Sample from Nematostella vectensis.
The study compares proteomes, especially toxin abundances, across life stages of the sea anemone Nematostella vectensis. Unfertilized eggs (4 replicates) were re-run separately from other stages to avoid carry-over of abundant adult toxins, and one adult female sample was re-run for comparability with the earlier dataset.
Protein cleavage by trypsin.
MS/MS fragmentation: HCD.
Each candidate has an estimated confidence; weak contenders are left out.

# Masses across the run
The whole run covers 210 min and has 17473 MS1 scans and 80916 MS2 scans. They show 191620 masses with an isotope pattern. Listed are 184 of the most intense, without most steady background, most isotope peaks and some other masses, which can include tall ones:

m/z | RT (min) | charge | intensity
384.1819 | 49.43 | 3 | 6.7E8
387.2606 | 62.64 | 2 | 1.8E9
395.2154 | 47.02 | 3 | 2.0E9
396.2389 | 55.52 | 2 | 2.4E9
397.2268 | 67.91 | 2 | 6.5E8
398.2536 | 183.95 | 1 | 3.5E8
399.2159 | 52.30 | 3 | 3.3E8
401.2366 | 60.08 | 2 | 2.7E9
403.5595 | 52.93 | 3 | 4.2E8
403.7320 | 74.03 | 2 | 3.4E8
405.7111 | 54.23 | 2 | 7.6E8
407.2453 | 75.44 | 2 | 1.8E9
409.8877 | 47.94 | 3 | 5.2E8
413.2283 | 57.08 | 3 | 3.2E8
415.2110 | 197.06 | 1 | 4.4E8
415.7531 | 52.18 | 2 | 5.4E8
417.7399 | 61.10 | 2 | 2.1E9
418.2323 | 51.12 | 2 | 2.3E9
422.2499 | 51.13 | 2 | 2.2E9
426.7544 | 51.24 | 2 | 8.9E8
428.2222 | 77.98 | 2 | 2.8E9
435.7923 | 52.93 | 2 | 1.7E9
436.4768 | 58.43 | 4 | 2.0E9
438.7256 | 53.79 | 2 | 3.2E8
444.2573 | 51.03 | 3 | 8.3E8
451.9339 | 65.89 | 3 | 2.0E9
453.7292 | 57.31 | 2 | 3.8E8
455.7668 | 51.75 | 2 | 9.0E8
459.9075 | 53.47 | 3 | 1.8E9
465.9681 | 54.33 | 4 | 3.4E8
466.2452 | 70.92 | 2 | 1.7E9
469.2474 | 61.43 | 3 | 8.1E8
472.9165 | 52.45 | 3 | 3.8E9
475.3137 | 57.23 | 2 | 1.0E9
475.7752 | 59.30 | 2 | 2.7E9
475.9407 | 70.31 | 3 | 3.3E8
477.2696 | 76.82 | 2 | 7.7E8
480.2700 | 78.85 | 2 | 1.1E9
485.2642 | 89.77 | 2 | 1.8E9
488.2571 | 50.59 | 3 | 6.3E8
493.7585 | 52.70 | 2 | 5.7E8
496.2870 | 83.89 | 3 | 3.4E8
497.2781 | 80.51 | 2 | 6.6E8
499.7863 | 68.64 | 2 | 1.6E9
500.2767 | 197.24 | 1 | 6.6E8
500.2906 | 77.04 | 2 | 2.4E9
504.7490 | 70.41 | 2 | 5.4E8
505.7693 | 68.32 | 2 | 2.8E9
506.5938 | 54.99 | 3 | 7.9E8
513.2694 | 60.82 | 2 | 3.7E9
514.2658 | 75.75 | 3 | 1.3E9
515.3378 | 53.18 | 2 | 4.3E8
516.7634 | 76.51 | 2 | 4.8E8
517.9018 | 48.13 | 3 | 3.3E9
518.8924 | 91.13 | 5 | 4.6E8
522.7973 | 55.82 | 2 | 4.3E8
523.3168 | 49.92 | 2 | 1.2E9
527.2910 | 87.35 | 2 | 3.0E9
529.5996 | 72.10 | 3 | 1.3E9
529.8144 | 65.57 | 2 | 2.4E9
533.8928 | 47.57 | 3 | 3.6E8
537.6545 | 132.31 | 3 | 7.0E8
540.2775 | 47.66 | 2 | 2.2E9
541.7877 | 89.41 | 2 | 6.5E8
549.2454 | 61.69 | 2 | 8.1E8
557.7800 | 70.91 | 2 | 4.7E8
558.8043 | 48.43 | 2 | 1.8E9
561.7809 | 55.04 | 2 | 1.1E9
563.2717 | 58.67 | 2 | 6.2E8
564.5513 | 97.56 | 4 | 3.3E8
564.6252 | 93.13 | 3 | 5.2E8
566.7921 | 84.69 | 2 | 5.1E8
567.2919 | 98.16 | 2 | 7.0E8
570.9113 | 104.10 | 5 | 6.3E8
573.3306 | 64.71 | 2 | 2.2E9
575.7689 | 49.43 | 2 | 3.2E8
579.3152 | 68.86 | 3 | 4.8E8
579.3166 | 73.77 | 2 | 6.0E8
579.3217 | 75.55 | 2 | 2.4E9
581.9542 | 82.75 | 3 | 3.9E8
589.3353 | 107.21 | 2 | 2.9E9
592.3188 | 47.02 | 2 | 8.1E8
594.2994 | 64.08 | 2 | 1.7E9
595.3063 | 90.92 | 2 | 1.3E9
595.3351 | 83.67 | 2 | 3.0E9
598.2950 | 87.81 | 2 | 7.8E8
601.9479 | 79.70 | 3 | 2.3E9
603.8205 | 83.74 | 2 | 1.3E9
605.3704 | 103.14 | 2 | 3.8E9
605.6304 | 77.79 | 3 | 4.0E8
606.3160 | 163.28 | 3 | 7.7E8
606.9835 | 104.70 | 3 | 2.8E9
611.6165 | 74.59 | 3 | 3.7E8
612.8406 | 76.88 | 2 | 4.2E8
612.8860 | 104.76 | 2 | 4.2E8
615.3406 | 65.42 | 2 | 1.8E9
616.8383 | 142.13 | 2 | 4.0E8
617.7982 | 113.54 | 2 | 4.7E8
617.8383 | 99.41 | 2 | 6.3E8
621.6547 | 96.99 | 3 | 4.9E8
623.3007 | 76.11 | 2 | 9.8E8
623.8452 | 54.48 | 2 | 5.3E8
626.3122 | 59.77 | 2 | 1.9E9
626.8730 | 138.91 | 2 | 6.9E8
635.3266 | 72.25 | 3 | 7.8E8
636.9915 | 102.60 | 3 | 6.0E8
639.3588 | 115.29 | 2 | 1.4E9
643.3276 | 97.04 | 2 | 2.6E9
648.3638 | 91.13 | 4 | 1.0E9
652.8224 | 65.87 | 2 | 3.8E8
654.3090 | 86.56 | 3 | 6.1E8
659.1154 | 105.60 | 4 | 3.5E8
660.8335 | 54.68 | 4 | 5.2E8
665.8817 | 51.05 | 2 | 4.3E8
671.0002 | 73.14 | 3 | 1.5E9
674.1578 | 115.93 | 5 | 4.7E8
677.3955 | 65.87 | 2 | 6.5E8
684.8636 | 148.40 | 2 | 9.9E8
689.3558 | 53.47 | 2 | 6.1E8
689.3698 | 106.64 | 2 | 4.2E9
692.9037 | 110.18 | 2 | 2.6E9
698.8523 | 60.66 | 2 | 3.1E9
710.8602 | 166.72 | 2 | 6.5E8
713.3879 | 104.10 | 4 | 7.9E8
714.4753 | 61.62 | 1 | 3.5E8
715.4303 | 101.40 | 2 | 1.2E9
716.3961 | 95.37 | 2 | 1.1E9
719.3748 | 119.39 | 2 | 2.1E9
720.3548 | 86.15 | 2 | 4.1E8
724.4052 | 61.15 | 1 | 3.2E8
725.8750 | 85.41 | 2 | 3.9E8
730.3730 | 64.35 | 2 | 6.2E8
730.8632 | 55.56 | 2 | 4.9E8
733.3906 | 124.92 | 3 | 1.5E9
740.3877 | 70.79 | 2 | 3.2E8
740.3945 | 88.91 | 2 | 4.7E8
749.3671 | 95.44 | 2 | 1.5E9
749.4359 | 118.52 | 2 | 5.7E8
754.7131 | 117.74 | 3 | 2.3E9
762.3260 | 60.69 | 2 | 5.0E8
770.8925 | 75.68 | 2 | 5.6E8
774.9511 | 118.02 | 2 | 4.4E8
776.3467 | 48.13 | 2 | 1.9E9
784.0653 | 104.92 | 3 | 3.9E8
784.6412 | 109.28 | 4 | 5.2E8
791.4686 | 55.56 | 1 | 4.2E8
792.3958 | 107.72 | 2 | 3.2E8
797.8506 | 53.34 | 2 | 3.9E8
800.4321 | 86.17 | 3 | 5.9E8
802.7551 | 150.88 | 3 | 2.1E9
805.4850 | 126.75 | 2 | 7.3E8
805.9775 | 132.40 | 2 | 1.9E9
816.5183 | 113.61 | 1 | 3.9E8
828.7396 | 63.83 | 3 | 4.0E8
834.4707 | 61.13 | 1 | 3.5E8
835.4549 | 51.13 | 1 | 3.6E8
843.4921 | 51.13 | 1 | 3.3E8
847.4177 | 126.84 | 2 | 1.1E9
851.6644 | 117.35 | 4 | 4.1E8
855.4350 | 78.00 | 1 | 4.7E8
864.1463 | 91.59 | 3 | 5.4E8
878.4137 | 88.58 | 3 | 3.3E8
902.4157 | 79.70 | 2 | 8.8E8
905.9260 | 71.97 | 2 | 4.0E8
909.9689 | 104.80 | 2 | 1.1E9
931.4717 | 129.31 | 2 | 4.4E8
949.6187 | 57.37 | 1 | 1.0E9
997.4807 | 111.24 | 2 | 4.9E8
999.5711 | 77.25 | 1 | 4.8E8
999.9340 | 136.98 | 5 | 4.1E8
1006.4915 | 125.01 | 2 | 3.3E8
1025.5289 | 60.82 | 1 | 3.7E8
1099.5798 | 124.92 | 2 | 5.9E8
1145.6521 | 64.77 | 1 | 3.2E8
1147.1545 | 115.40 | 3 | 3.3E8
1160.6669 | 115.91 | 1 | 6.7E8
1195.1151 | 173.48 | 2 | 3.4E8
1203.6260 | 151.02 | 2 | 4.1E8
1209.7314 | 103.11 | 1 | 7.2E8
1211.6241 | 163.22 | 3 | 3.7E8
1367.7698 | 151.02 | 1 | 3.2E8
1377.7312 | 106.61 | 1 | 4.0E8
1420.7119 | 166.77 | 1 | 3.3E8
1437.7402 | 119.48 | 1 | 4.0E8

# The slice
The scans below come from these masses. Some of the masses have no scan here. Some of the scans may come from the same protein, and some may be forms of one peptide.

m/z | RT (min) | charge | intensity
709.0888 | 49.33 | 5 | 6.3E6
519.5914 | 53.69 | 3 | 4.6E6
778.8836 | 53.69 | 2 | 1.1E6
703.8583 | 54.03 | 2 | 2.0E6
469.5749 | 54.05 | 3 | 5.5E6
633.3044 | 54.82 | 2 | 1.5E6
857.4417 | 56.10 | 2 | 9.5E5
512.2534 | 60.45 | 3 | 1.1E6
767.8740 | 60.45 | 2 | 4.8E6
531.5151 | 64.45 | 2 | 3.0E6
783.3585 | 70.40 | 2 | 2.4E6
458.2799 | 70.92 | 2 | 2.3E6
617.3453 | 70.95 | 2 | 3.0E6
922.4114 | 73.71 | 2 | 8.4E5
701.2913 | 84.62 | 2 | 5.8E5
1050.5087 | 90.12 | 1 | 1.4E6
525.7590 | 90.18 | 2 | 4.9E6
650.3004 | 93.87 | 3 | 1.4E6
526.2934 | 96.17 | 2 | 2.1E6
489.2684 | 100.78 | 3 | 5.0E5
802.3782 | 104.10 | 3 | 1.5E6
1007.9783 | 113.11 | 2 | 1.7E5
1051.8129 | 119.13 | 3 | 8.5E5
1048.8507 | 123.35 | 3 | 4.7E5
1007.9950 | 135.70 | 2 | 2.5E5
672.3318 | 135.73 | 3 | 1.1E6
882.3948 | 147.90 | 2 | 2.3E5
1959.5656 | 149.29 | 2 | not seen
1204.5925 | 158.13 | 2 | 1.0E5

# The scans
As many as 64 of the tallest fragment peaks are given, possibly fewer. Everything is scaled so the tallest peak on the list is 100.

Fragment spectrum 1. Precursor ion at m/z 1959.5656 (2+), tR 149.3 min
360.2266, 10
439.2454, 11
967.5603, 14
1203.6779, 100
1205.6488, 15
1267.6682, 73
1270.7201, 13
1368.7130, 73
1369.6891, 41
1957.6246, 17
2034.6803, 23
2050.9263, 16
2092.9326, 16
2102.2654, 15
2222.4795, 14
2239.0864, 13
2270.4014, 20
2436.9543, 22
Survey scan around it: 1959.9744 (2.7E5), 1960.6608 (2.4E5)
Peptide candidates: unassigned

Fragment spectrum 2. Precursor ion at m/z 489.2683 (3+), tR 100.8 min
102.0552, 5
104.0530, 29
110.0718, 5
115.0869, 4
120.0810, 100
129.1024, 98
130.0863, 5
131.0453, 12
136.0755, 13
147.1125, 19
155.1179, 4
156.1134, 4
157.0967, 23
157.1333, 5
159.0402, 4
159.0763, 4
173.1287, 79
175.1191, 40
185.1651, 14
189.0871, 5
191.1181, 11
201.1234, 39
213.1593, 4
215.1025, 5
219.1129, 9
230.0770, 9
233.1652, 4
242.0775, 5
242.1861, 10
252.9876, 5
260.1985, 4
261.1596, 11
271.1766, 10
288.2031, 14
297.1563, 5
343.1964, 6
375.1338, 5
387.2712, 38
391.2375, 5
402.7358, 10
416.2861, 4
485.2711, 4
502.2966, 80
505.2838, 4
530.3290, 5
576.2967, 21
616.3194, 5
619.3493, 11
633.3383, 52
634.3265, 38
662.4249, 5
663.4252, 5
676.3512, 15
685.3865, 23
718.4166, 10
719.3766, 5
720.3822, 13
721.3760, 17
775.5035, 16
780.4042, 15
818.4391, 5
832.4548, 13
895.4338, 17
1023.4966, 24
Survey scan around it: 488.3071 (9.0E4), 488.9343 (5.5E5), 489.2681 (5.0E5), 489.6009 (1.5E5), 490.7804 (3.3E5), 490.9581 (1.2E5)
Peptide candidates: {"LSLKQDFMDVLR via the M+1 peak": "99%"}
Labelled peaks: 175.1191 y1; 288.2031 y2; 387.2712 y3; 502.2966 y4; 633.3383 y5; 780.4042 y6; 895.4338 y7; 1023.4966 y8; 576.2967 y9 2+; 676.3512 y11 2+; 201.1234 b2; 685.3865 b6; 343.1964 b6 2+; 832.4548 b7; 271.1766 y2-NH3; 485.2711 y4-NH3; 173.1287 a2; 185.1651 int(VL-CO); 213.1593 int(VL); 215.1025 int(DV); 242.1861 int(LK); 104.0530 imm M; 120.0810 imm F

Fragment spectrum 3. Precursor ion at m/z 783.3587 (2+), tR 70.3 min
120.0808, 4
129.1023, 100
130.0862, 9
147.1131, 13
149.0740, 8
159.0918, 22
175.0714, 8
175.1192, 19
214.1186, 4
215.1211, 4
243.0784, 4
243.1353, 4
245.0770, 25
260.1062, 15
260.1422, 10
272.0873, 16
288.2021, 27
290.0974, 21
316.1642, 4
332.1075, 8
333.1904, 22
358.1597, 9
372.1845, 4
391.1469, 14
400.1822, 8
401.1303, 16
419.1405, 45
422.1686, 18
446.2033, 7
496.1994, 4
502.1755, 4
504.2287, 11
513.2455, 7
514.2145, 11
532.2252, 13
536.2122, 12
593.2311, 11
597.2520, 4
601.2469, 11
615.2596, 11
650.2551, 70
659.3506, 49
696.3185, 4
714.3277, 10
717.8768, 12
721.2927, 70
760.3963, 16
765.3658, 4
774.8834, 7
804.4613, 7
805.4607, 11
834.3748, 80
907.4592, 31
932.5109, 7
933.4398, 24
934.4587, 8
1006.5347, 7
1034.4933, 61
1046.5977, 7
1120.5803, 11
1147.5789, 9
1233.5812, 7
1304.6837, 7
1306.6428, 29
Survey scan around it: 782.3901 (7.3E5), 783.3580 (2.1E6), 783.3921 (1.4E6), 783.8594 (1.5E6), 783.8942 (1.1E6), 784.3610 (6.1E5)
Peptide candidates: {"SSDEITVLAGGNC(cam)DK": "99%"}
Labelled peaks: 147.1131 y1; 422.1686 y3; 536.2122 y4; 593.2311 y5; 650.2551 y6; 721.2927 y7; 834.3748 y8; 933.4398 y9; 1034.4933 y10; 1147.5789 y11; 696.3185 y13 2+; 175.0714 b2; 290.0974 b3; 419.1405 b4; 532.2252 b5; 129.1023 y1-H2O; 130.0862 y1-NH3; 272.0873 b3-H2O; 401.1303 b4-H2O; 514.2145 b5-H2O; 615.2596 b6-H2O; 714.3277 b7-H2O; 391.1469 a4; 504.2287 a5; 243.1353 int(EI); 245.0770 int(DE); 332.1075 int(SDE); 358.1597 int(DEI)

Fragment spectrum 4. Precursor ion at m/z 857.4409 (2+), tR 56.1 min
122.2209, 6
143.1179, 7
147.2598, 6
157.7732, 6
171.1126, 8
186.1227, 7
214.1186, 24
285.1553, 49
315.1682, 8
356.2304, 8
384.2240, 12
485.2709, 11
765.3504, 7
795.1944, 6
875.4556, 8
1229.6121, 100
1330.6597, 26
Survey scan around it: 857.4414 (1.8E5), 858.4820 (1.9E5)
Peptide candidates: {"AVNVTPAADTSSPSVAAR": "90%"}
Labelled peaks: 875.4556 y9; 1229.6121 y13; 1330.6597 y14; 171.1126 b2; 285.1553 b3; 384.2240 b4; 485.2709 b5; 143.1179 a2; 356.2304 a4; 186.1227 int(VN-CO); 214.1186 int(VN); 315.1682 int(NVT)

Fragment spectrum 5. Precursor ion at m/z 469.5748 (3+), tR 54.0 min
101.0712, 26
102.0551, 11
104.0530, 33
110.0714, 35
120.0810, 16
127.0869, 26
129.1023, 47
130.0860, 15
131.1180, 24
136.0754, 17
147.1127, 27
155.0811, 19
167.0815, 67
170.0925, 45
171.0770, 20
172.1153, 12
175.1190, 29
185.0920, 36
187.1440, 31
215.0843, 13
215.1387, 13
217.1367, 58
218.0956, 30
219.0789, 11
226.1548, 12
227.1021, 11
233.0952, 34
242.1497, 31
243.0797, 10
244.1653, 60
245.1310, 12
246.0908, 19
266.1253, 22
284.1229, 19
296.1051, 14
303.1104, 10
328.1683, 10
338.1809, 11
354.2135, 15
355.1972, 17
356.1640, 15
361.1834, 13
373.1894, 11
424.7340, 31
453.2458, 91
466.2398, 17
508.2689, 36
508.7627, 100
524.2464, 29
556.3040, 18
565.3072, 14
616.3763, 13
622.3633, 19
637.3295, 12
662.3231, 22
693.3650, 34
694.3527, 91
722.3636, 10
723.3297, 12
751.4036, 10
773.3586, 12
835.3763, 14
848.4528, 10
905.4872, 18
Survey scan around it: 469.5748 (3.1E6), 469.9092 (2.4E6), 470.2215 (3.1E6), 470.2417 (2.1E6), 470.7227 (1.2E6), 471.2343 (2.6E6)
Peptide candidates: {"EMLQGPELHQPK": "99%"}
Labelled peaks: 147.1127 y1; 244.1653 y2; 622.3633 y5; 751.4036 y6; 848.4528 y7; 424.7340 y7 2+; 905.4872 y8; 453.2458 y8 2+; 129.1023 y1-H2O; 130.0860 y1-NH3; 226.1548 y2-H2O; 354.2135 y3-H2O; 355.1972 y3-NH3; 508.2689 y9-H2O 2+; 508.7627 y9-NH3 2+; 565.3072 y10-NH3 2+; 243.0797 b2-H2O; 356.1640 b3-H2O; 102.0551 a1; 233.0952 a2; 284.1229 int(GPE); 373.1894 int(MLQ); 101.0712 imm Q; 104.0530 imm M; 110.0714 imm H

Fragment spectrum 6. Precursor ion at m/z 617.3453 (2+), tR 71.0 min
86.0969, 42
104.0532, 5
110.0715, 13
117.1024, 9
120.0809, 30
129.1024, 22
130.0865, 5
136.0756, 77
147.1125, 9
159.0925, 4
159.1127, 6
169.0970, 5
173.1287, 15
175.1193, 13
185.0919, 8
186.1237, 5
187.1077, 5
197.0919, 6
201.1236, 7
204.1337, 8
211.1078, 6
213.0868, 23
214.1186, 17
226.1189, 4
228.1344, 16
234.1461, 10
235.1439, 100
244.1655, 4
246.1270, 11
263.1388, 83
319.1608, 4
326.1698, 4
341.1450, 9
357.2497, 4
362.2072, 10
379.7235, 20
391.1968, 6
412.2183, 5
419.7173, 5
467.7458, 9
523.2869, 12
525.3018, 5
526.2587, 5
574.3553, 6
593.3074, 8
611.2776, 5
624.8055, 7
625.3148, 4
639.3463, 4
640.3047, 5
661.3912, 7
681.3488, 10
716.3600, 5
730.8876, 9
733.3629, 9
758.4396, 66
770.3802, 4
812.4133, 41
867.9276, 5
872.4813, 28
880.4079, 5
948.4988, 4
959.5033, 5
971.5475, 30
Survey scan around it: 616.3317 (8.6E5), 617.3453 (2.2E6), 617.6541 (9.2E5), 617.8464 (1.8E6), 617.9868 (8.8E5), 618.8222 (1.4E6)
Peptide candidates: {"YVVNPSGGLISK": "99%"}
Labelled peaks: 147.1125 y1; 234.1461 y2; 574.3553 y6; 661.3912 y7; 758.4396 y8; 379.7235 y8 2+; 872.4813 y9; 971.5475 y10; 263.1388 b2; 362.2072 b3; 129.1024 y1-H2O; 130.0865 y1-NH3; 235.1439 a2; 173.1287 int(IS-CO); 185.0919 int(PS); 186.1237 int(VN-CO); 201.1236 int(IS); 214.1186 int(VN); 228.1344 int(GGL); 412.2183 int(PSGGL); 525.3018 int(PSGGLI); 86.0969 imm L/I; 136.0756 imm Y

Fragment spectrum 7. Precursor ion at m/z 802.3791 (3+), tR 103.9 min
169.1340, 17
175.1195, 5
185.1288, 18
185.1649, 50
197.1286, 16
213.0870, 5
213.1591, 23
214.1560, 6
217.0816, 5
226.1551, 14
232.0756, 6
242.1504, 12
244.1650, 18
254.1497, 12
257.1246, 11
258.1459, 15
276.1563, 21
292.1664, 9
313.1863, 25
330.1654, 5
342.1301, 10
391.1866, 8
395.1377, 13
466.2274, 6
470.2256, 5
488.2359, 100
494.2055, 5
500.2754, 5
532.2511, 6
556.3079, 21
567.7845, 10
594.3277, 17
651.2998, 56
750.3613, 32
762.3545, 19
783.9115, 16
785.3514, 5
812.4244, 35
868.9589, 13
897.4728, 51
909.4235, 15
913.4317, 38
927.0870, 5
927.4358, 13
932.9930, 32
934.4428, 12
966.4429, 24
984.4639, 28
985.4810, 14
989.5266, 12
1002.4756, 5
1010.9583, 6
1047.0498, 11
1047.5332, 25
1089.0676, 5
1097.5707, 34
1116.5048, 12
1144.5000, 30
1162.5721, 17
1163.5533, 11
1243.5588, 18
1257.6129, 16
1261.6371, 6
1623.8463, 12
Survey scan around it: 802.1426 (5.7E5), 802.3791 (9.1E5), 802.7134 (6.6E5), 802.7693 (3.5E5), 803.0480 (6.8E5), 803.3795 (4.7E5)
Peptide candidates: {"MMKEEIFGPVVC(cam)AYVYPDEK": "99%"}
Labelled peaks: 276.1563 y2; 488.2359 y4; 651.2998 y5; 750.3613 y6; 913.4317 y7; 984.4639 y8; 1144.5000 y9; 1243.5588 y10; 391.1866 b3; 762.3545 b6; 909.4235 b7; 966.4429 b8; 532.2511 b9 2+; 1162.5721 b10; 1261.6371 b11; 258.1459 y2-H2O; 470.2256 y4-H2O; 934.4428 y16-H2O 2+; 254.1497 int(GPV); 342.1301 int(PDE); 395.1377 int(C(cam)AY); 494.2055 int(VC(cam)AY); 500.2754 int(KEEI)

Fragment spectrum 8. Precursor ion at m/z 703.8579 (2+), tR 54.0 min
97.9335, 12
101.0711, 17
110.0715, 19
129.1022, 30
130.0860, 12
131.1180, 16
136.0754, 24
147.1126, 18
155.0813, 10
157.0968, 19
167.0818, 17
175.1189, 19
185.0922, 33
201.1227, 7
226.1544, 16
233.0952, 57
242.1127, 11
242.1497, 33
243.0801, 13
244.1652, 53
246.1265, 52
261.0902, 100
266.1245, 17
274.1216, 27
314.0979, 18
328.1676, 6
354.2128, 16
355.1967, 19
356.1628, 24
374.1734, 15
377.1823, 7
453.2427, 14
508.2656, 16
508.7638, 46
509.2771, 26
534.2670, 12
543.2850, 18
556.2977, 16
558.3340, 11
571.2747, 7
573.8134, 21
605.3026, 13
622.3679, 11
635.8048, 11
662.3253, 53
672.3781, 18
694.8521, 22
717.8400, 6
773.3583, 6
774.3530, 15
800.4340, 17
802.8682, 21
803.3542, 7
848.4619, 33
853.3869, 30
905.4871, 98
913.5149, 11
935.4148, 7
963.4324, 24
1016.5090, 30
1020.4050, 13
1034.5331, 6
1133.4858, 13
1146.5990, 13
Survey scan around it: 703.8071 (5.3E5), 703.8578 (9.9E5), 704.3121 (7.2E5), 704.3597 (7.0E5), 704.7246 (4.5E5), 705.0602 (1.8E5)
The same neutral mass as scan 5, at another charge and at about the same time. The peaks in common include scan 5's y1, y2, y5, y7, y8 and y8 2+.
Peptide candidates: {"EMLQGPELHQPK": "99%"}
Labelled peaks: 147.1126 y1; 244.1652 y2; 509.2771 y4; 622.3679 y5; 848.4619 y7; 905.4871 y8; 453.2427 y8 2+; 573.8134 y10 2+; 261.0902 b2; 374.1734 b3; 129.1022 y1-H2O; 130.0860 y1-NH3; 226.1544 y2-H2O; 354.2128 y3-H2O; 355.1967 y3-NH3; 1016.5090 y9-NH3; 508.2656 y9-H2O 2+; 508.7638 y9-NH3 2+; 243.0801 b2-H2O; 356.1628 b3-H2O; 233.0952 a2; 694.8521 precursor-H2O 2+; 155.0813 int(GP); 242.1497 int(LQ); 266.1245 int(HQ); 605.3026 int(PELHQ); 101.0711 imm Q; 110.0715 imm H

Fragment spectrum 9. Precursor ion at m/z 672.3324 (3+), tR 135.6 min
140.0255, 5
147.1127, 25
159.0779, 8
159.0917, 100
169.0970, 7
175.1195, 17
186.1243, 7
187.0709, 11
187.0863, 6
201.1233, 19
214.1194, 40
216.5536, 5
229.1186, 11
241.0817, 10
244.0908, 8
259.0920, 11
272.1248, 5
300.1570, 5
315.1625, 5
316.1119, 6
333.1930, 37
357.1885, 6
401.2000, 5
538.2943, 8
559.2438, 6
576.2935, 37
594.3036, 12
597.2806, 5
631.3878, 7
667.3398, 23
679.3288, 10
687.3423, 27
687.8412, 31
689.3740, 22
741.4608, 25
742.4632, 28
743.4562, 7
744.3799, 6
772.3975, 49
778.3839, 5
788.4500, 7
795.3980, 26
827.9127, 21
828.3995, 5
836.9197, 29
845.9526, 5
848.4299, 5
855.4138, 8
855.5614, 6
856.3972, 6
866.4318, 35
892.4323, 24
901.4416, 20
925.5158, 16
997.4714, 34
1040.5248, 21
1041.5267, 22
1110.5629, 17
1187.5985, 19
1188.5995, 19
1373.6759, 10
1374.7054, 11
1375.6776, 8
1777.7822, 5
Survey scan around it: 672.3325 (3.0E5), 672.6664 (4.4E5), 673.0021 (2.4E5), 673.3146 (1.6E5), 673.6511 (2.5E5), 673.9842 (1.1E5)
Peptide candidates: {"GGVEEGLWFDHVLGWWK": "99%"}
Labelled peaks: 147.1127 y1; 333.1930 y2; 576.2935 y4; 689.3740 y5; 788.4500 y6; 925.5158 y7; 1040.5248 y8; 1187.5985 y9; 594.3036 y9 2+; 1373.6759 y10; 687.3423 y10 2+; 772.3975 y12 2+; 836.9197 y13 2+; 901.4416 y14 2+; 214.1194 b3; 828.3995 b8; 827.9127 y13-H2O 2+; 892.4323 y14-H2O 2+; 186.1243 a3; 159.0779 int(EG-CO); 187.0709 int(EG); 201.1233 int(VE-CO); 229.1186 int(VE); 241.0817 int(EE-H2O); 259.0920 int(EE); 300.1570 int(EGL); 316.1119 int(EEG); 159.0917 imm W; 687.8412 y10 2+ 13C; 1041.5267 y8 13C; 1188.5995 y9 13C

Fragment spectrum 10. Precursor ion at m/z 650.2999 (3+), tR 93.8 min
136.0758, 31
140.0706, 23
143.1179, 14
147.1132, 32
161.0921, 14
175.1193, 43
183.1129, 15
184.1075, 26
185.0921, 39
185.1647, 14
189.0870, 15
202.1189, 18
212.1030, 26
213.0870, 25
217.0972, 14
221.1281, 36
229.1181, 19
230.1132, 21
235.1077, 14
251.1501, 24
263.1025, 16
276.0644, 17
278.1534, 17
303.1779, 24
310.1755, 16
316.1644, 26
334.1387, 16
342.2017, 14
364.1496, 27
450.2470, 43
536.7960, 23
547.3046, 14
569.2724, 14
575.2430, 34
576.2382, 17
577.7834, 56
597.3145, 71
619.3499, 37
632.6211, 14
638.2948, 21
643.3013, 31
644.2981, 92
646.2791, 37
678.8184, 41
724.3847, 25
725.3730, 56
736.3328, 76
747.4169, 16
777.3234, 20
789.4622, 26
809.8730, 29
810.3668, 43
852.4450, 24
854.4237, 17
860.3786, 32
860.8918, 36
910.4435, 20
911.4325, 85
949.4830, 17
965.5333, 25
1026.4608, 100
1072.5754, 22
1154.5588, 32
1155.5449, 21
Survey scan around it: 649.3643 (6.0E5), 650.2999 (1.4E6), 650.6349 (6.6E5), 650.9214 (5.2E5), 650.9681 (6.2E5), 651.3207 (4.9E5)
Peptide candidates: {"QTTFDAMKDGEQFFQR": "99%"}
Labelled peaks: 175.1193 y1; 303.1779 y2; 450.2470 y3; 597.3145 y4; 725.3730 y5; 854.4237 y6; 911.4325 y7; 1026.4608 y8; 1154.5588 y9; 577.7834 y9 2+; 643.3013 y10 2+; 678.8184 y11 2+; 736.3328 y12 2+; 809.8730 y13 2+; 860.3786 y14 2+; 230.1132 b2; 569.2724 y9-NH3 2+; 212.1030 b2-H2O; 213.0870 b2-NH3; 575.2430 b5-H2O; 576.2382 b5-NH3; 646.2791 b6-H2O; 777.3234 b7-H2O; 202.1189 a2; 644.2981 precursor-H2O 3+; 235.1077 int(FD-CO); 263.1025 int(FD); 334.1387 int(FDA); 364.1496 int(TFD)

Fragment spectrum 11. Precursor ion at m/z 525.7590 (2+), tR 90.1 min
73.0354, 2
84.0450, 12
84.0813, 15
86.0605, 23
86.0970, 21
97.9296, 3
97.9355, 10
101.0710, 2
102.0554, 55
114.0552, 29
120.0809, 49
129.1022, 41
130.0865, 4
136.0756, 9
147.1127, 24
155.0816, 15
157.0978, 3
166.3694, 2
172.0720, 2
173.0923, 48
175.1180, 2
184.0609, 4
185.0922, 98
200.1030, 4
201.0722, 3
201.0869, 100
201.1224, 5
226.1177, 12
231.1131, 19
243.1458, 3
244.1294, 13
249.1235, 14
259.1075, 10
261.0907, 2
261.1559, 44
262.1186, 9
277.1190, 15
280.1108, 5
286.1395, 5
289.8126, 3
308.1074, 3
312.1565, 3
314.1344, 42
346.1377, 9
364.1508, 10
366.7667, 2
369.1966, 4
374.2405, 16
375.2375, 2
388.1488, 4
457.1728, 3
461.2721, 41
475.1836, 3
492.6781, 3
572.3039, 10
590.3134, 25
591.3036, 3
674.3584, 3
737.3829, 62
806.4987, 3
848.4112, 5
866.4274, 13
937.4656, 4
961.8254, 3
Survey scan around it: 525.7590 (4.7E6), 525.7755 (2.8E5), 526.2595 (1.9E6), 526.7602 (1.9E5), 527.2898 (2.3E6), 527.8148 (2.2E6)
Peptide candidates: {"(ac)-AAEFESLNK": "99%"}
Labelled peaks: 147.1127 y1; 261.1559 y2; 374.2405 y3; 461.2721 y4; 590.3134 y5; 737.3829 y6; 369.1966 y6 2+; 866.4274 y7; 937.4656 y8; 114.0552 b1; 185.0922 b2; 314.1344 b3; 129.1022 y1-H2O; 130.0865 y1-NH3; 243.1458 y2-H2O; 244.1294 y2-NH3; 572.3039 y5-H2O; 848.4112 y7-H2O; 86.0605 a1; 157.0978 a2; 286.1395 a3; 173.0923 int(AE-CO); 201.0869 int(AE); 201.1224 int(SL); 249.1235 int(EF-CO); 259.1075 int(EF-H2O); 277.1190 int(EF); 346.1377 int(FES-H2O); 364.1508 int(FES); 84.0450 imm E-H2O; 84.0813 imm K-NH3; 86.0970 imm L/I; 102.0554 imm E; 120.0809 imm F

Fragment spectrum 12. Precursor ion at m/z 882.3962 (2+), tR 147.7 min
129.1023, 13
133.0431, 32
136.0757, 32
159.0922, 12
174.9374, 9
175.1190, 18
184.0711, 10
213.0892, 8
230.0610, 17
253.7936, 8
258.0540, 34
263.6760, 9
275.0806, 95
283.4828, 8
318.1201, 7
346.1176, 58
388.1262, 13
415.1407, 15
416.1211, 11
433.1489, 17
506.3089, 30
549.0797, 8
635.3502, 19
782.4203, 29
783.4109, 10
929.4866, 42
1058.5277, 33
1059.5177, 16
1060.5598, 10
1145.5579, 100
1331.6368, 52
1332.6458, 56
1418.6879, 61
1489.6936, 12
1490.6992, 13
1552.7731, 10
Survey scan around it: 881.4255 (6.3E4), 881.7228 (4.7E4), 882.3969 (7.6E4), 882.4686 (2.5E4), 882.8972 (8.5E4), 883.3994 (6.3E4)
Peptide candidates: {"C(cam)NASWSEFFEAFIR": "99%"}
Labelled peaks: 175.1190 y1; 506.3089 y4; 635.3502 y5; 782.4203 y6; 929.4866 y7; 1058.5277 y8; 1145.5579 y9; 1331.6368 y10; 1418.6879 y11; 1489.6936 y12; 275.0806 b2; 346.1176 b3; 433.1489 b4; 258.0540 b2-NH3; 415.1407 b4-H2O; 416.1211 b4-NH3; 133.0431 a1; 318.1201 a3; 159.0922 imm W; 1332.6458 y10 13C; 1490.6992 y12 13C

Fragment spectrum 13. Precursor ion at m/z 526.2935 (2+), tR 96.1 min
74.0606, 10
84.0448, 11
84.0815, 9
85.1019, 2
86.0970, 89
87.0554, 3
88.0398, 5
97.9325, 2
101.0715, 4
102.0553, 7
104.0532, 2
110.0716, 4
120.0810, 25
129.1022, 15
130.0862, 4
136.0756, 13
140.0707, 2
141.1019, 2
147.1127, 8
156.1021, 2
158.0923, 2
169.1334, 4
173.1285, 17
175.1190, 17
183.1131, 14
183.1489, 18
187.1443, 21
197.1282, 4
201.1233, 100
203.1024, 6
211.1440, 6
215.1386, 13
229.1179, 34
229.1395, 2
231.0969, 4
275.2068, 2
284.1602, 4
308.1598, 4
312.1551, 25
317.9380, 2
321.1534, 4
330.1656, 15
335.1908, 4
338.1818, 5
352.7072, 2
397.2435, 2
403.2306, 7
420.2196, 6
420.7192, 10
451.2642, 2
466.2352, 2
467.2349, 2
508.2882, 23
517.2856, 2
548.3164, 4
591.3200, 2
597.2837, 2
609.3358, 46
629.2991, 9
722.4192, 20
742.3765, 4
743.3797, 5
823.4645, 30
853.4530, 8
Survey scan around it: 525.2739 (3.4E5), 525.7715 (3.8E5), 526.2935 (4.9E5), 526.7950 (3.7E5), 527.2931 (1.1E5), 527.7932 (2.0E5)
Peptide candidates: {"DLTLTGLYR": "99%"}
Labelled peaks: 175.1190 y1; 338.1818 y2; 451.2642 y3; 508.2882 y4; 609.3358 y5; 722.4192 y6; 823.4645 y7; 229.1179 b2; 330.1656 b3; 158.0923 y1-NH3; 321.1534 y2-NH3; 591.3200 y5-H2O; 352.7072 y6-H2O 2+; 403.2306 y7-H2O 2+; 312.1551 b3-H2O; 88.0398 a1; 201.1233 a2; 517.2856 precursor-H2O 2+; 187.1443 int(LT-CO); 197.1282 int(LT-H2O); 215.1386 int(LT); 74.0606 imm T; 86.0970 imm L/I; 136.0756 imm Y

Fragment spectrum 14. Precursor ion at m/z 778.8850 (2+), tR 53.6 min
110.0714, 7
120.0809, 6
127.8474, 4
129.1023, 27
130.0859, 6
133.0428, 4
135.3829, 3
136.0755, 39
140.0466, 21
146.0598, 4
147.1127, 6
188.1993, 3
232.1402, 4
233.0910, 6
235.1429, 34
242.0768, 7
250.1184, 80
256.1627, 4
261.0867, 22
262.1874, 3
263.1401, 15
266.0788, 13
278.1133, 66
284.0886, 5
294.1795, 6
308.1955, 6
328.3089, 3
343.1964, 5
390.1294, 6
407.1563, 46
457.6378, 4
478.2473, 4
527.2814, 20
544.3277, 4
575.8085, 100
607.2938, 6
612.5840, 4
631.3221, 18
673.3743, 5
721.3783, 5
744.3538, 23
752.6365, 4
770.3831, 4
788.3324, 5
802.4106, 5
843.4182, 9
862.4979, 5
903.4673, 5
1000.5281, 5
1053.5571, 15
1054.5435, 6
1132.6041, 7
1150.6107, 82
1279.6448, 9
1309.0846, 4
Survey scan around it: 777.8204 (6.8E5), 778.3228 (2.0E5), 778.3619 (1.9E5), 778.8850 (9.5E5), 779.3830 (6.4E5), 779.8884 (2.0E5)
Peptide candidates: {"NYEPPIVHEETTK": "99%"}
Labelled peaks: 147.1127 y1; 478.2473 y4; 607.2938 y5; 744.3538 y6; 843.4182 y7; 1053.5571 y9; 527.2814 y9 2+; 1150.6107 y10; 575.8085 y10 2+; 1279.6448 y11; 278.1133 b2; 407.1563 b3; 129.1023 y1-H2O; 130.0859 y1-NH3; 1132.6041 y10-H2O; 631.3221 y11-H2O 2+; 261.0867 b2-NH3; 390.1294 b3-NH3; 250.1184 a2; 308.1955 int(PPI); 544.3277 int(PPIVH); 110.0714 imm H; 136.0755 imm Y

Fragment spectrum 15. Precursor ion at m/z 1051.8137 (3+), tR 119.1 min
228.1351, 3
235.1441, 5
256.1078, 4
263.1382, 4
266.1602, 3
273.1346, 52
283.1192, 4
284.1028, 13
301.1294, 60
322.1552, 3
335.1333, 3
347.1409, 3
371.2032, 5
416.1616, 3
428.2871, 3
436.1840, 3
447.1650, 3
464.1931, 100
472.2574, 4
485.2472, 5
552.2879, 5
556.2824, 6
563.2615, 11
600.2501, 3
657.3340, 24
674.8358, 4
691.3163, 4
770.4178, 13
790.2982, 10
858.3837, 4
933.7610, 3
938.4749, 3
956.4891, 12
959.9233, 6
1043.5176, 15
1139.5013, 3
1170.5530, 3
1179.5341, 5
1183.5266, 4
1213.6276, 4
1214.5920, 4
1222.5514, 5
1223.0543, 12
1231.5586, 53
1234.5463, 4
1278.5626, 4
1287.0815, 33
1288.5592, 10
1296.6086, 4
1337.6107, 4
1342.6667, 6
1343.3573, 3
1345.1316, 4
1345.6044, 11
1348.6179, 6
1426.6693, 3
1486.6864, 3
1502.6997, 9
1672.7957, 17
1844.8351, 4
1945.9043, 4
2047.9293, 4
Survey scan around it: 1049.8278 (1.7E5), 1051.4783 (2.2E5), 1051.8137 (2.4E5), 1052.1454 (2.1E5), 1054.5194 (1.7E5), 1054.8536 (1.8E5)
Peptide candidates: {"NWYVQPSC(cam)ATTGDGLC(cam)EGLSWLTANHKS via the M+1 peak": "99%"}
Labelled peaks: 371.2032 y3; 485.2472 y4; 556.2824 y5; 657.3340 y6; 770.4178 y7; 956.4891 y8; 1043.5176 y9; 1213.6276 y11; 1342.6667 y12; 1502.6997 y13; 1672.7957 y15; 1844.8351 y17; 1945.9043 y18; 1139.5013 y21 2+; 1231.5586 y23 2+; 1345.1316 y25 2+; 1426.6693 y26 2+; 301.1294 b2; 464.1931 b3; 563.2615 b4; 691.3163 b5; 938.4749 y8-H2O; 1222.5514 y23-H2O 2+; 1223.0543 y23-NH3 2+; 1287.0815 y24-NH3 2+; 283.1192 b2-H2O; 284.1028 b2-NH3; 447.1650 b3-NH3; 858.3837 b7-NH3; 273.1346 a2; 228.1351 int(VQ); 235.1441 int(YV-CO); 263.1382 int(YV); 266.1602 int(HK); 416.1616 int(PSC(cam)A); 472.2574 int(WLTA)

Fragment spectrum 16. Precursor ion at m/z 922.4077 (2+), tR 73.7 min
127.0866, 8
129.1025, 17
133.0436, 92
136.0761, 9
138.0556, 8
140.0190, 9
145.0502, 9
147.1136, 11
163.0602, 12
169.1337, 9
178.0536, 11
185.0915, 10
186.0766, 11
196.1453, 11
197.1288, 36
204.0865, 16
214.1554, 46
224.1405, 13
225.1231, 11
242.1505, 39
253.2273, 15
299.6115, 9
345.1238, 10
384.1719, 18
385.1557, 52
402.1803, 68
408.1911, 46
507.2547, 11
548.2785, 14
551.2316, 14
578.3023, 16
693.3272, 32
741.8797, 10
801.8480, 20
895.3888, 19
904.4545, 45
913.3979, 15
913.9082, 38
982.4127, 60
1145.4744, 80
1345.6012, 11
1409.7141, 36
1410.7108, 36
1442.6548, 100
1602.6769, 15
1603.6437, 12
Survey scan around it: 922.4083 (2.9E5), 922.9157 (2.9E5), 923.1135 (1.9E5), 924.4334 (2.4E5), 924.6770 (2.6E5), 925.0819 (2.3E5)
Peptide candidates: {"QLC(cam)PSLYSSDDAVC(cam)TK": "90%"}
Labelled peaks: 147.1136 y1; 408.1911 y3; 507.2547 y4; 578.3023 y5; 693.3272 y6; 895.3888 y8; 982.4127 y9; 1145.4744 y10; 1345.6012 y12; 1442.6548 y13; 1602.6769 y14; 801.8480 y14 2+; 242.1505 b2; 402.1803 b3; 129.1025 y1-H2O; 224.1405 b2-H2O; 225.1231 b2-NH3; 384.1719 b3-H2O; 385.1557 b3-NH3; 214.1554 a2; 913.3979 precursor-H2O 2+; 913.9082 precursor-NH3 2+; 185.0915 int(PS); 345.1238 int(C(cam)PS); 133.0436 imm C(cam); 136.0761 imm Y

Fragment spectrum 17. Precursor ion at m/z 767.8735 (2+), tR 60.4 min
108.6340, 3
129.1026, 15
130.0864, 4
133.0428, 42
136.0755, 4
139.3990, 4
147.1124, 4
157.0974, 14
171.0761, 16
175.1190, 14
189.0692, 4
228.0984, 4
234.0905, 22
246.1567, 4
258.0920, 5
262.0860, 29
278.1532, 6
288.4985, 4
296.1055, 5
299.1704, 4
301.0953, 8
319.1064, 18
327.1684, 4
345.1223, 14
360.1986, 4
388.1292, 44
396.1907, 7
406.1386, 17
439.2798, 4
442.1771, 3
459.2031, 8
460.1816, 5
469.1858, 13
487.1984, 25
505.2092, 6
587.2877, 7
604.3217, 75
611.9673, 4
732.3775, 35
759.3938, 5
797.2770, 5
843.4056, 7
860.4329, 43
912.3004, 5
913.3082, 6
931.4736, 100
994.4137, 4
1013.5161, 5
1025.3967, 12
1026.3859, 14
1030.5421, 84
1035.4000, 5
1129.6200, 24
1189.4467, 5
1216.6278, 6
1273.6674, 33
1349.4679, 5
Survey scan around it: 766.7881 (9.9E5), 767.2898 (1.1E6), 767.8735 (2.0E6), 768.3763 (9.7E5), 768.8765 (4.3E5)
Peptide candidates: {"C(cam)TGSVVAQQPFGGAR": "99%"}
Labelled peaks: 175.1190 y1; 246.1567 y2; 360.1986 y4; 604.3217 y6; 732.3775 y7; 860.4329 y8; 931.4736 y9; 1030.5421 y10; 1129.6200 y11; 1216.6278 y12; 1273.6674 y13; 262.0860 b2; 319.1064 b3; 406.1386 b4; 505.2092 b5; 587.2877 y6-NH3; 843.4056 y8-NH3; 1013.5161 y10-NH3; 301.0953 b3-H2O; 388.1292 b4-H2O; 487.1984 b5-H2O; 133.0428 a1; 234.0905 a2; 299.1704 int(VAQ)
Further peaks fit a co-eluting peptide: SPC(cam)YIDEDC(cam)DMK/2 at m/z 766.79, with 147.1124 y1; 278.1532 y2; 345.1223 b3; 797.2770 y6; 912.3004 y7; 1025.3967 y8

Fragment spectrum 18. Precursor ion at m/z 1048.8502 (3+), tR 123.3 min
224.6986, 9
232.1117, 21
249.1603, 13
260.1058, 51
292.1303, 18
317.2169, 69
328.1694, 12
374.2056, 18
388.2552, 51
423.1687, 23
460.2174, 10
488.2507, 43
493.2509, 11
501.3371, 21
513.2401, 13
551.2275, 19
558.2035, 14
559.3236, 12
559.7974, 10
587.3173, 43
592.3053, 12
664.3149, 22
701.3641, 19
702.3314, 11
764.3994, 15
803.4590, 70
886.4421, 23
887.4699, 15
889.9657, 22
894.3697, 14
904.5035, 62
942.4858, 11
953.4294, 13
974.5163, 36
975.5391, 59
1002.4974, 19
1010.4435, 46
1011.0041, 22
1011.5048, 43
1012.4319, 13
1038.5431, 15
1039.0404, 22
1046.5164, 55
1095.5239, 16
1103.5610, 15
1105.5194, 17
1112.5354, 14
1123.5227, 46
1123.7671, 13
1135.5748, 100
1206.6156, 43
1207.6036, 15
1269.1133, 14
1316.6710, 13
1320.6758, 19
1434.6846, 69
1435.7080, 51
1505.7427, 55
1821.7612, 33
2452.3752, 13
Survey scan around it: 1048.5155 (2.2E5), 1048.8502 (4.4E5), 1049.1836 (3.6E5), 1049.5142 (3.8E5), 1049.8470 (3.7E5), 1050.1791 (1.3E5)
Peptide candidates: {"C(cam)VYQLGMTGIPIYNVNNAC(cam)ATGSSALALGK via the M+1 peak": "95%"}
Labelled peaks: 317.2169 y3; 388.2552 y4; 501.3371 y5; 803.4590 y9; 904.5035 y10; 975.5391 y11; 1135.5748 y12; 1206.6156 y13; 1434.6846 y15; 1011.0041 y20 2+; 260.1058 b2; 423.1687 b3; 551.2275 b4; 664.3149 b5; 953.4294 b8; 1010.4435 b9; 1123.5227 b10; 887.4699 y10-NH3; 1002.4974 y20-NH3 2+; 1105.5194 b10-H2O; 232.1117 a2; 1095.5239 a10; 292.1303 int(YQ); 374.2056 int(PIY); 488.2507 int(PIYN); 587.3173 int(PIYNV); 701.3641 int(PIYNVN); 1011.5048 y20 2+ 13C

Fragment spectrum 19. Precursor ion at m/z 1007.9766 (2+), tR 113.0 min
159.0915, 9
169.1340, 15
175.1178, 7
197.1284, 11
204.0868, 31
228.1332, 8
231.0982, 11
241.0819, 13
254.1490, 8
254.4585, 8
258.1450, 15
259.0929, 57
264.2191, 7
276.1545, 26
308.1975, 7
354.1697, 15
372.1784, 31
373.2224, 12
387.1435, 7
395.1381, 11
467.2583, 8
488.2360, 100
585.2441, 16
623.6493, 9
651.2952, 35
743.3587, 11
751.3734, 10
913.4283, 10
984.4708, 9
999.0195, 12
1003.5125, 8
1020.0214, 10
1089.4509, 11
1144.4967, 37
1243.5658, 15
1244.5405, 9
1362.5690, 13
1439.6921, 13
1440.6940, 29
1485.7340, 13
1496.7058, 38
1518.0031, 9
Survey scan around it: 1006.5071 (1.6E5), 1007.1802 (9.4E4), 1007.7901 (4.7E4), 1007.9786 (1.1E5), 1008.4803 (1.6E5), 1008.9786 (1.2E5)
Compared with scan 7, the neutral mass is about 390.18 Da lighter. Recurring here: that scan's y2, y4, y5, y7, y8, y9 and y10. Shifted by that mass: scan 7's b6 to 372.1784 (b3 here).
Peptide candidates: {"EEIFGPVVC(cam)AYVYPDEK": "99%"}
Labelled peaks: 276.1545 y2; 488.2360 y4; 651.2952 y5; 913.4283 y7; 984.4708 y8; 1144.4967 y9; 1243.5658 y10; 1439.6921 y12; 1496.7058 y13; 259.0929 b2; 372.1784 b3; 258.1450 y2-H2O; 241.0819 b2-H2O; 354.1697 b3-H2O; 231.0982 a2; 169.1340 int(PV-CO); 197.1284 int(PV); 254.1490 int(GPV); 395.1381 int(C(cam)AY)

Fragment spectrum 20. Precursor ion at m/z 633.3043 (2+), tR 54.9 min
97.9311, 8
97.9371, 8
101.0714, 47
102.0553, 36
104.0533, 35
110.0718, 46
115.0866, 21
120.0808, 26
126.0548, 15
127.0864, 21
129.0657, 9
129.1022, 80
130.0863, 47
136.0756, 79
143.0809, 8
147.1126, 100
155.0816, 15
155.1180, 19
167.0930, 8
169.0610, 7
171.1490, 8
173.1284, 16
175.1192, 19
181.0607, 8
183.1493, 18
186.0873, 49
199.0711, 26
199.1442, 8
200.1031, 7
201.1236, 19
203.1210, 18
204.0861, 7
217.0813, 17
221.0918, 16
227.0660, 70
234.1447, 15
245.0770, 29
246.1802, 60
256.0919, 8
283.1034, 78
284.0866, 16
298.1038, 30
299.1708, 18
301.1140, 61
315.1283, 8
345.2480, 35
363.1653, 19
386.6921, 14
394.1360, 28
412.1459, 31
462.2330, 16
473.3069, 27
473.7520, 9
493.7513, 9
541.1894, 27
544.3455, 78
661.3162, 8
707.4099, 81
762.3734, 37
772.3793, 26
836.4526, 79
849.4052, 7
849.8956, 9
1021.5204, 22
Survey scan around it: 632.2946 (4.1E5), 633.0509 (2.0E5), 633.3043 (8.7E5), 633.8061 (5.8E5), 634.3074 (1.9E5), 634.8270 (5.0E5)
Peptide candidates: {"EDGQEYAQVVK": "99%"}
Labelled peaks: 147.1126 y1; 246.1802 y2; 345.2480 y3; 473.3069 y4; 544.3455 y5; 707.4099 y6; 836.4526 y7; 1021.5204 y9; 245.0770 b2; 129.1022 y1-H2O; 130.0863 y1-NH3; 473.7520 y8-H2O 2+; 227.0660 b2-H2O; 284.0866 b3-H2O; 412.1459 b4-H2O; 541.1894 b5-H2O; 102.0553 a1; 217.0813 a2; 171.1490 int(VV-CO); 186.0873 int(GQ); 199.1442 int(VV); 200.1031 int(AQ); 299.1708 int(AQV); 301.1140 int(DGQ); 315.1283 int(GQE); 363.1653 int(YAQ); 462.2330 int(YAQV); 101.0714 imm Q; 136.0756 imm Y

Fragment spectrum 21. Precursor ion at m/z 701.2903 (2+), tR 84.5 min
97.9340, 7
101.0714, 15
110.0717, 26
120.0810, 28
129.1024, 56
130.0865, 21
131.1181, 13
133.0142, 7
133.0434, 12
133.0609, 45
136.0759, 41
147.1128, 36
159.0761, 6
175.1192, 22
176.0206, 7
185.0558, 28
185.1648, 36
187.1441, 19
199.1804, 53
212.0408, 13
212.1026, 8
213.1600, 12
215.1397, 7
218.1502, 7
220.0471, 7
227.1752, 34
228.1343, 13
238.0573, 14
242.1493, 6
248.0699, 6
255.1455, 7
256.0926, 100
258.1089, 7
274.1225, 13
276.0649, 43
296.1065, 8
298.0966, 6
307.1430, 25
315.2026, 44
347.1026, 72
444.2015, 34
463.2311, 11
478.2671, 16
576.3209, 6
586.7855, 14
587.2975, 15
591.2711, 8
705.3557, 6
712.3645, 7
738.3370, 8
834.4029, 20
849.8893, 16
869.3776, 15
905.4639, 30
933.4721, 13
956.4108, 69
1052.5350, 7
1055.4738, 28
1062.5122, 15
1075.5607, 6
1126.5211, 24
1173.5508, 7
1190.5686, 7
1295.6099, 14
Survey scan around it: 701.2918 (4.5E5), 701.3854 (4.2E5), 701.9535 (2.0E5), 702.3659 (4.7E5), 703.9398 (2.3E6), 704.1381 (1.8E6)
Peptide candidates: {"DC(cam)AVSMFFHC(cam)K": "99%"}
Labelled peaks: 147.1128 y1; 307.1430 y2; 444.2015 y3; 591.2711 y4; 738.3370 y5; 869.3776 y6; 956.4108 y7; 1055.4738 y8; 1126.5211 y9; 276.0649 b2; 347.1026 b3; 129.1024 y1-H2O; 130.0865 y1-NH3; 248.0699 a2; 110.0717 imm H; 120.0810 imm F; 133.0434 imm C(cam)

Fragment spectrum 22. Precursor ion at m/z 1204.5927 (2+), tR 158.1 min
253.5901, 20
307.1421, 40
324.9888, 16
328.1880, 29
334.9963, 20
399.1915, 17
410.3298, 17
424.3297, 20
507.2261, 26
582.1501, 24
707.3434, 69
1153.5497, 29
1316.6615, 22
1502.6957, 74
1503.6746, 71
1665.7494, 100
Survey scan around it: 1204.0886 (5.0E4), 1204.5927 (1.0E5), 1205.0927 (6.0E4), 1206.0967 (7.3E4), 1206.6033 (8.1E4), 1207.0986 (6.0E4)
Peptide candidates: {"LVDVTTLYGEYADLFSLAEC(cam)K via the M+1 peak": "90%"}
Labelled peaks: 307.1421 y2; 507.2261 y4; 707.3434 y6; 1153.5497 y10; 1502.6957 y13; 1665.7494 y14; 328.1880 b3

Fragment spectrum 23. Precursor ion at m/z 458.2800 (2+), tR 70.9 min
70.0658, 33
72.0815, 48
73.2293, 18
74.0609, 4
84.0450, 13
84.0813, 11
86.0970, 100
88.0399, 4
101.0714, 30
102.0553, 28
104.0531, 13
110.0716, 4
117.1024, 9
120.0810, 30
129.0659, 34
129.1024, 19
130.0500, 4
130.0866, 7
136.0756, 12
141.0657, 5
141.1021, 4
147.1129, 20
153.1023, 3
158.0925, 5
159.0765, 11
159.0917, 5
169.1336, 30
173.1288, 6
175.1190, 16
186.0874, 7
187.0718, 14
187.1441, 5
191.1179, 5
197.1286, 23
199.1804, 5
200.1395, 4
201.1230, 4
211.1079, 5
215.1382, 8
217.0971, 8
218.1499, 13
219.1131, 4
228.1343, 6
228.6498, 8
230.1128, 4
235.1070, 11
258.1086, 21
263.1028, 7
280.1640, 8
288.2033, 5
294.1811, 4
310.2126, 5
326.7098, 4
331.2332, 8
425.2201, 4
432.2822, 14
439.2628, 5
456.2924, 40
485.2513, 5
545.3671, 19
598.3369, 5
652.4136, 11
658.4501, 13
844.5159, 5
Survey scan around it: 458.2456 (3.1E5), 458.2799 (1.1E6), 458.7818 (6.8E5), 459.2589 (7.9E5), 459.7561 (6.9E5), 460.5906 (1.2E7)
Peptide candidates: {"AGELLTLAK": "99%"}
Labelled peaks: 147.1129 y1; 218.1499 y2; 331.2332 y3; 432.2822 y4; 545.3671 y5; 658.4501 y6; 844.5159 y8; 129.0659 b2; 258.1086 b3; 129.1024 y1-H2O; 130.0866 y1-NH3; 200.1395 y2-H2O; 201.1230 y2-NH3; 101.0714 a2; 230.1128 a3; 74.0609 imm T; 84.0450 imm E-H2O; 84.0813 imm K-NH3; 86.0970 imm L/I; 102.0553 imm E

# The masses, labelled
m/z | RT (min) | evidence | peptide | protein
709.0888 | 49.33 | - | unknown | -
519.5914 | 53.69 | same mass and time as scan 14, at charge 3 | NYEPPIVHEETTK | Beta-ureidopropionase (A7SG03)
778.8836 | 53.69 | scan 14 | NYEPPIVHEETTK | Beta-ureidopropionase (A7SG03)
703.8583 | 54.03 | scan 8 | EMLQGPELHQPK | Multifunctional fusion protein (A7S7A5)
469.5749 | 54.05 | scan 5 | EMLQGPELHQPK | Multifunctional fusion protein (A7S7A5)
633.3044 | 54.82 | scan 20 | EDGQEYAQVVK | Eukaryotic translation initiation factor 4C (A7SV47)
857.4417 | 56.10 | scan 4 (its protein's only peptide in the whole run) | AVNVTPAADTSSPSVAAR | PH domain-containing protein (A7RRG1) (rests on one peptide)
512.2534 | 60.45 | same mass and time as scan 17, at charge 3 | C(cam)TGSVVAQQPFGGAR | Multifunctional fusion protein (A7S7A5)
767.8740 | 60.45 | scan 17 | C(cam)TGSVVAQQPFGGAR | Multifunctional fusion protein (A7S7A5)
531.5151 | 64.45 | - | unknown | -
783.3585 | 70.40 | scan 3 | SSDEITVLAGGNC(cam)DK | Multifunctional fusion protein (A7S7A5)
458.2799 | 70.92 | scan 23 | AGELLTLAK | Nuclear pore complex protein Nup155 (A7T1X3)
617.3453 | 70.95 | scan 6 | YVVNPSGGLISK | Sterol carrier protein 2 (A7S6P2)
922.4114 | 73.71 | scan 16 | QLC(cam)PSLYSSDDAVC(cam)TK | Nuclear pore complex protein Nup155 (A7T1X3)
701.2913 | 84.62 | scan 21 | DC(cam)AVSMFFHC(cam)K | Sulfotransferase domain-containing protein (A7S681)
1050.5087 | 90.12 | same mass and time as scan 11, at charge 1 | (ac)-AAEFESLNK | Beta-ureidopropionase (A7SG03)
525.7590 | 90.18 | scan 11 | (ac)-AAEFESLNK | Beta-ureidopropionase (A7SG03)
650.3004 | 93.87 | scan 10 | QTTFDAMKDGEQFFQR | Sulfotransferase domain-containing protein (A7S681)
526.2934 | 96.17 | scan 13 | DLTLTGLYR | Sulfotransferase domain-containing protein (A7S681)
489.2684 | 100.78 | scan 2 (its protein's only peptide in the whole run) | LSLKQDFMDVLR via the M+1 peak | PH domain-containing protein (A7RRG1) (rests on one peptide)
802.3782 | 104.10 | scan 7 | MMKEEIFGPVVC(cam)AYVYPDEK | Multifunctional fusion protein (A7S7A5)
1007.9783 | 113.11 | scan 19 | EEIFGPVVC(cam)AYVYPDEK | Multifunctional fusion protein (A7S7A5)
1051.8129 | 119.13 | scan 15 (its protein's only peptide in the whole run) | NWYVQPSC(cam)ATTGDGLC(cam)EGLSWLTANHKS via the M+1 peak | ADP-ribosylation factor 6 (A7S616) (rests on one peptide)
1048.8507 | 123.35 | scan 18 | C(cam)VYQLGMTGIPIYNVNNAC(cam)ATGSSALALGK via the M+1 peak | Sterol carrier protein 2 (A7S6P2)
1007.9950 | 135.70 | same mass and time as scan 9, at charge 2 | GGVEEGLWFDHVLGWWK | Sulfotransferase domain-containing protein (A7S681)
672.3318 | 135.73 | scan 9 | GGVEEGLWFDHVLGWWK | Sulfotransferase domain-containing protein (A7S681)
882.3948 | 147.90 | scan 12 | C(cam)NASWSEFFEAFIR | Sulfotransferase domain-containing protein (A7S681)
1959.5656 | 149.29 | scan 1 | unknown | -
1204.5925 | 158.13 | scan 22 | LVDVTTLYGEYADLFSLAEC(cam)K via the M+1 peak | Nuclear pore complex protein Nup155 (A7T1X3)

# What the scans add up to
- Scans 2 and 4: 2 peptides of PH domain-containing protein (NEMVEDRAFT_v1g240155, A7RRG1). These scans cover residues 180-197 and 704-715 of its 1024 residues.
- Scans 3, 5, 7, 8, 17 and 19: 5 peptides of Multifunctional fusion protein (NEMVEDRAFT_v1g186547, A7S7A5). These scans cover residues 168-179, 399-413, 433-452 and 500-514 of its 553 residues.
- Scans 6 and 18: 2 peptides of Sterol carrier protein 2 (NEMVEDRAFT_v1g207642, A7S6P2). These scans cover residues 67-96 and 334-345 of its 537 residues.
- Scans 9, 10, 12, 13 and 21: 5 peptides of Sulfotransferase domain-containing protein (NEMVEDRAFT_v1g106239, A7S681). These scans cover residues 73-81, 119-129, 136-166 and 211-226 of its 281 residues.
- Scans 11 and 14: 2 peptides of Beta-ureidopropionase (NEMVEDRAFT_v1g211696, A7SG03). These scans cover residues 2-10 and 347-359 of its 359 residues.
- Scans 16, 22 and 23: 3 peptides of Nuclear pore complex protein Nup155 (NEMVEDRAFT_v1g142315, A7T1X3). These scans cover residues 93-117 and 416-436 of its 580 residues.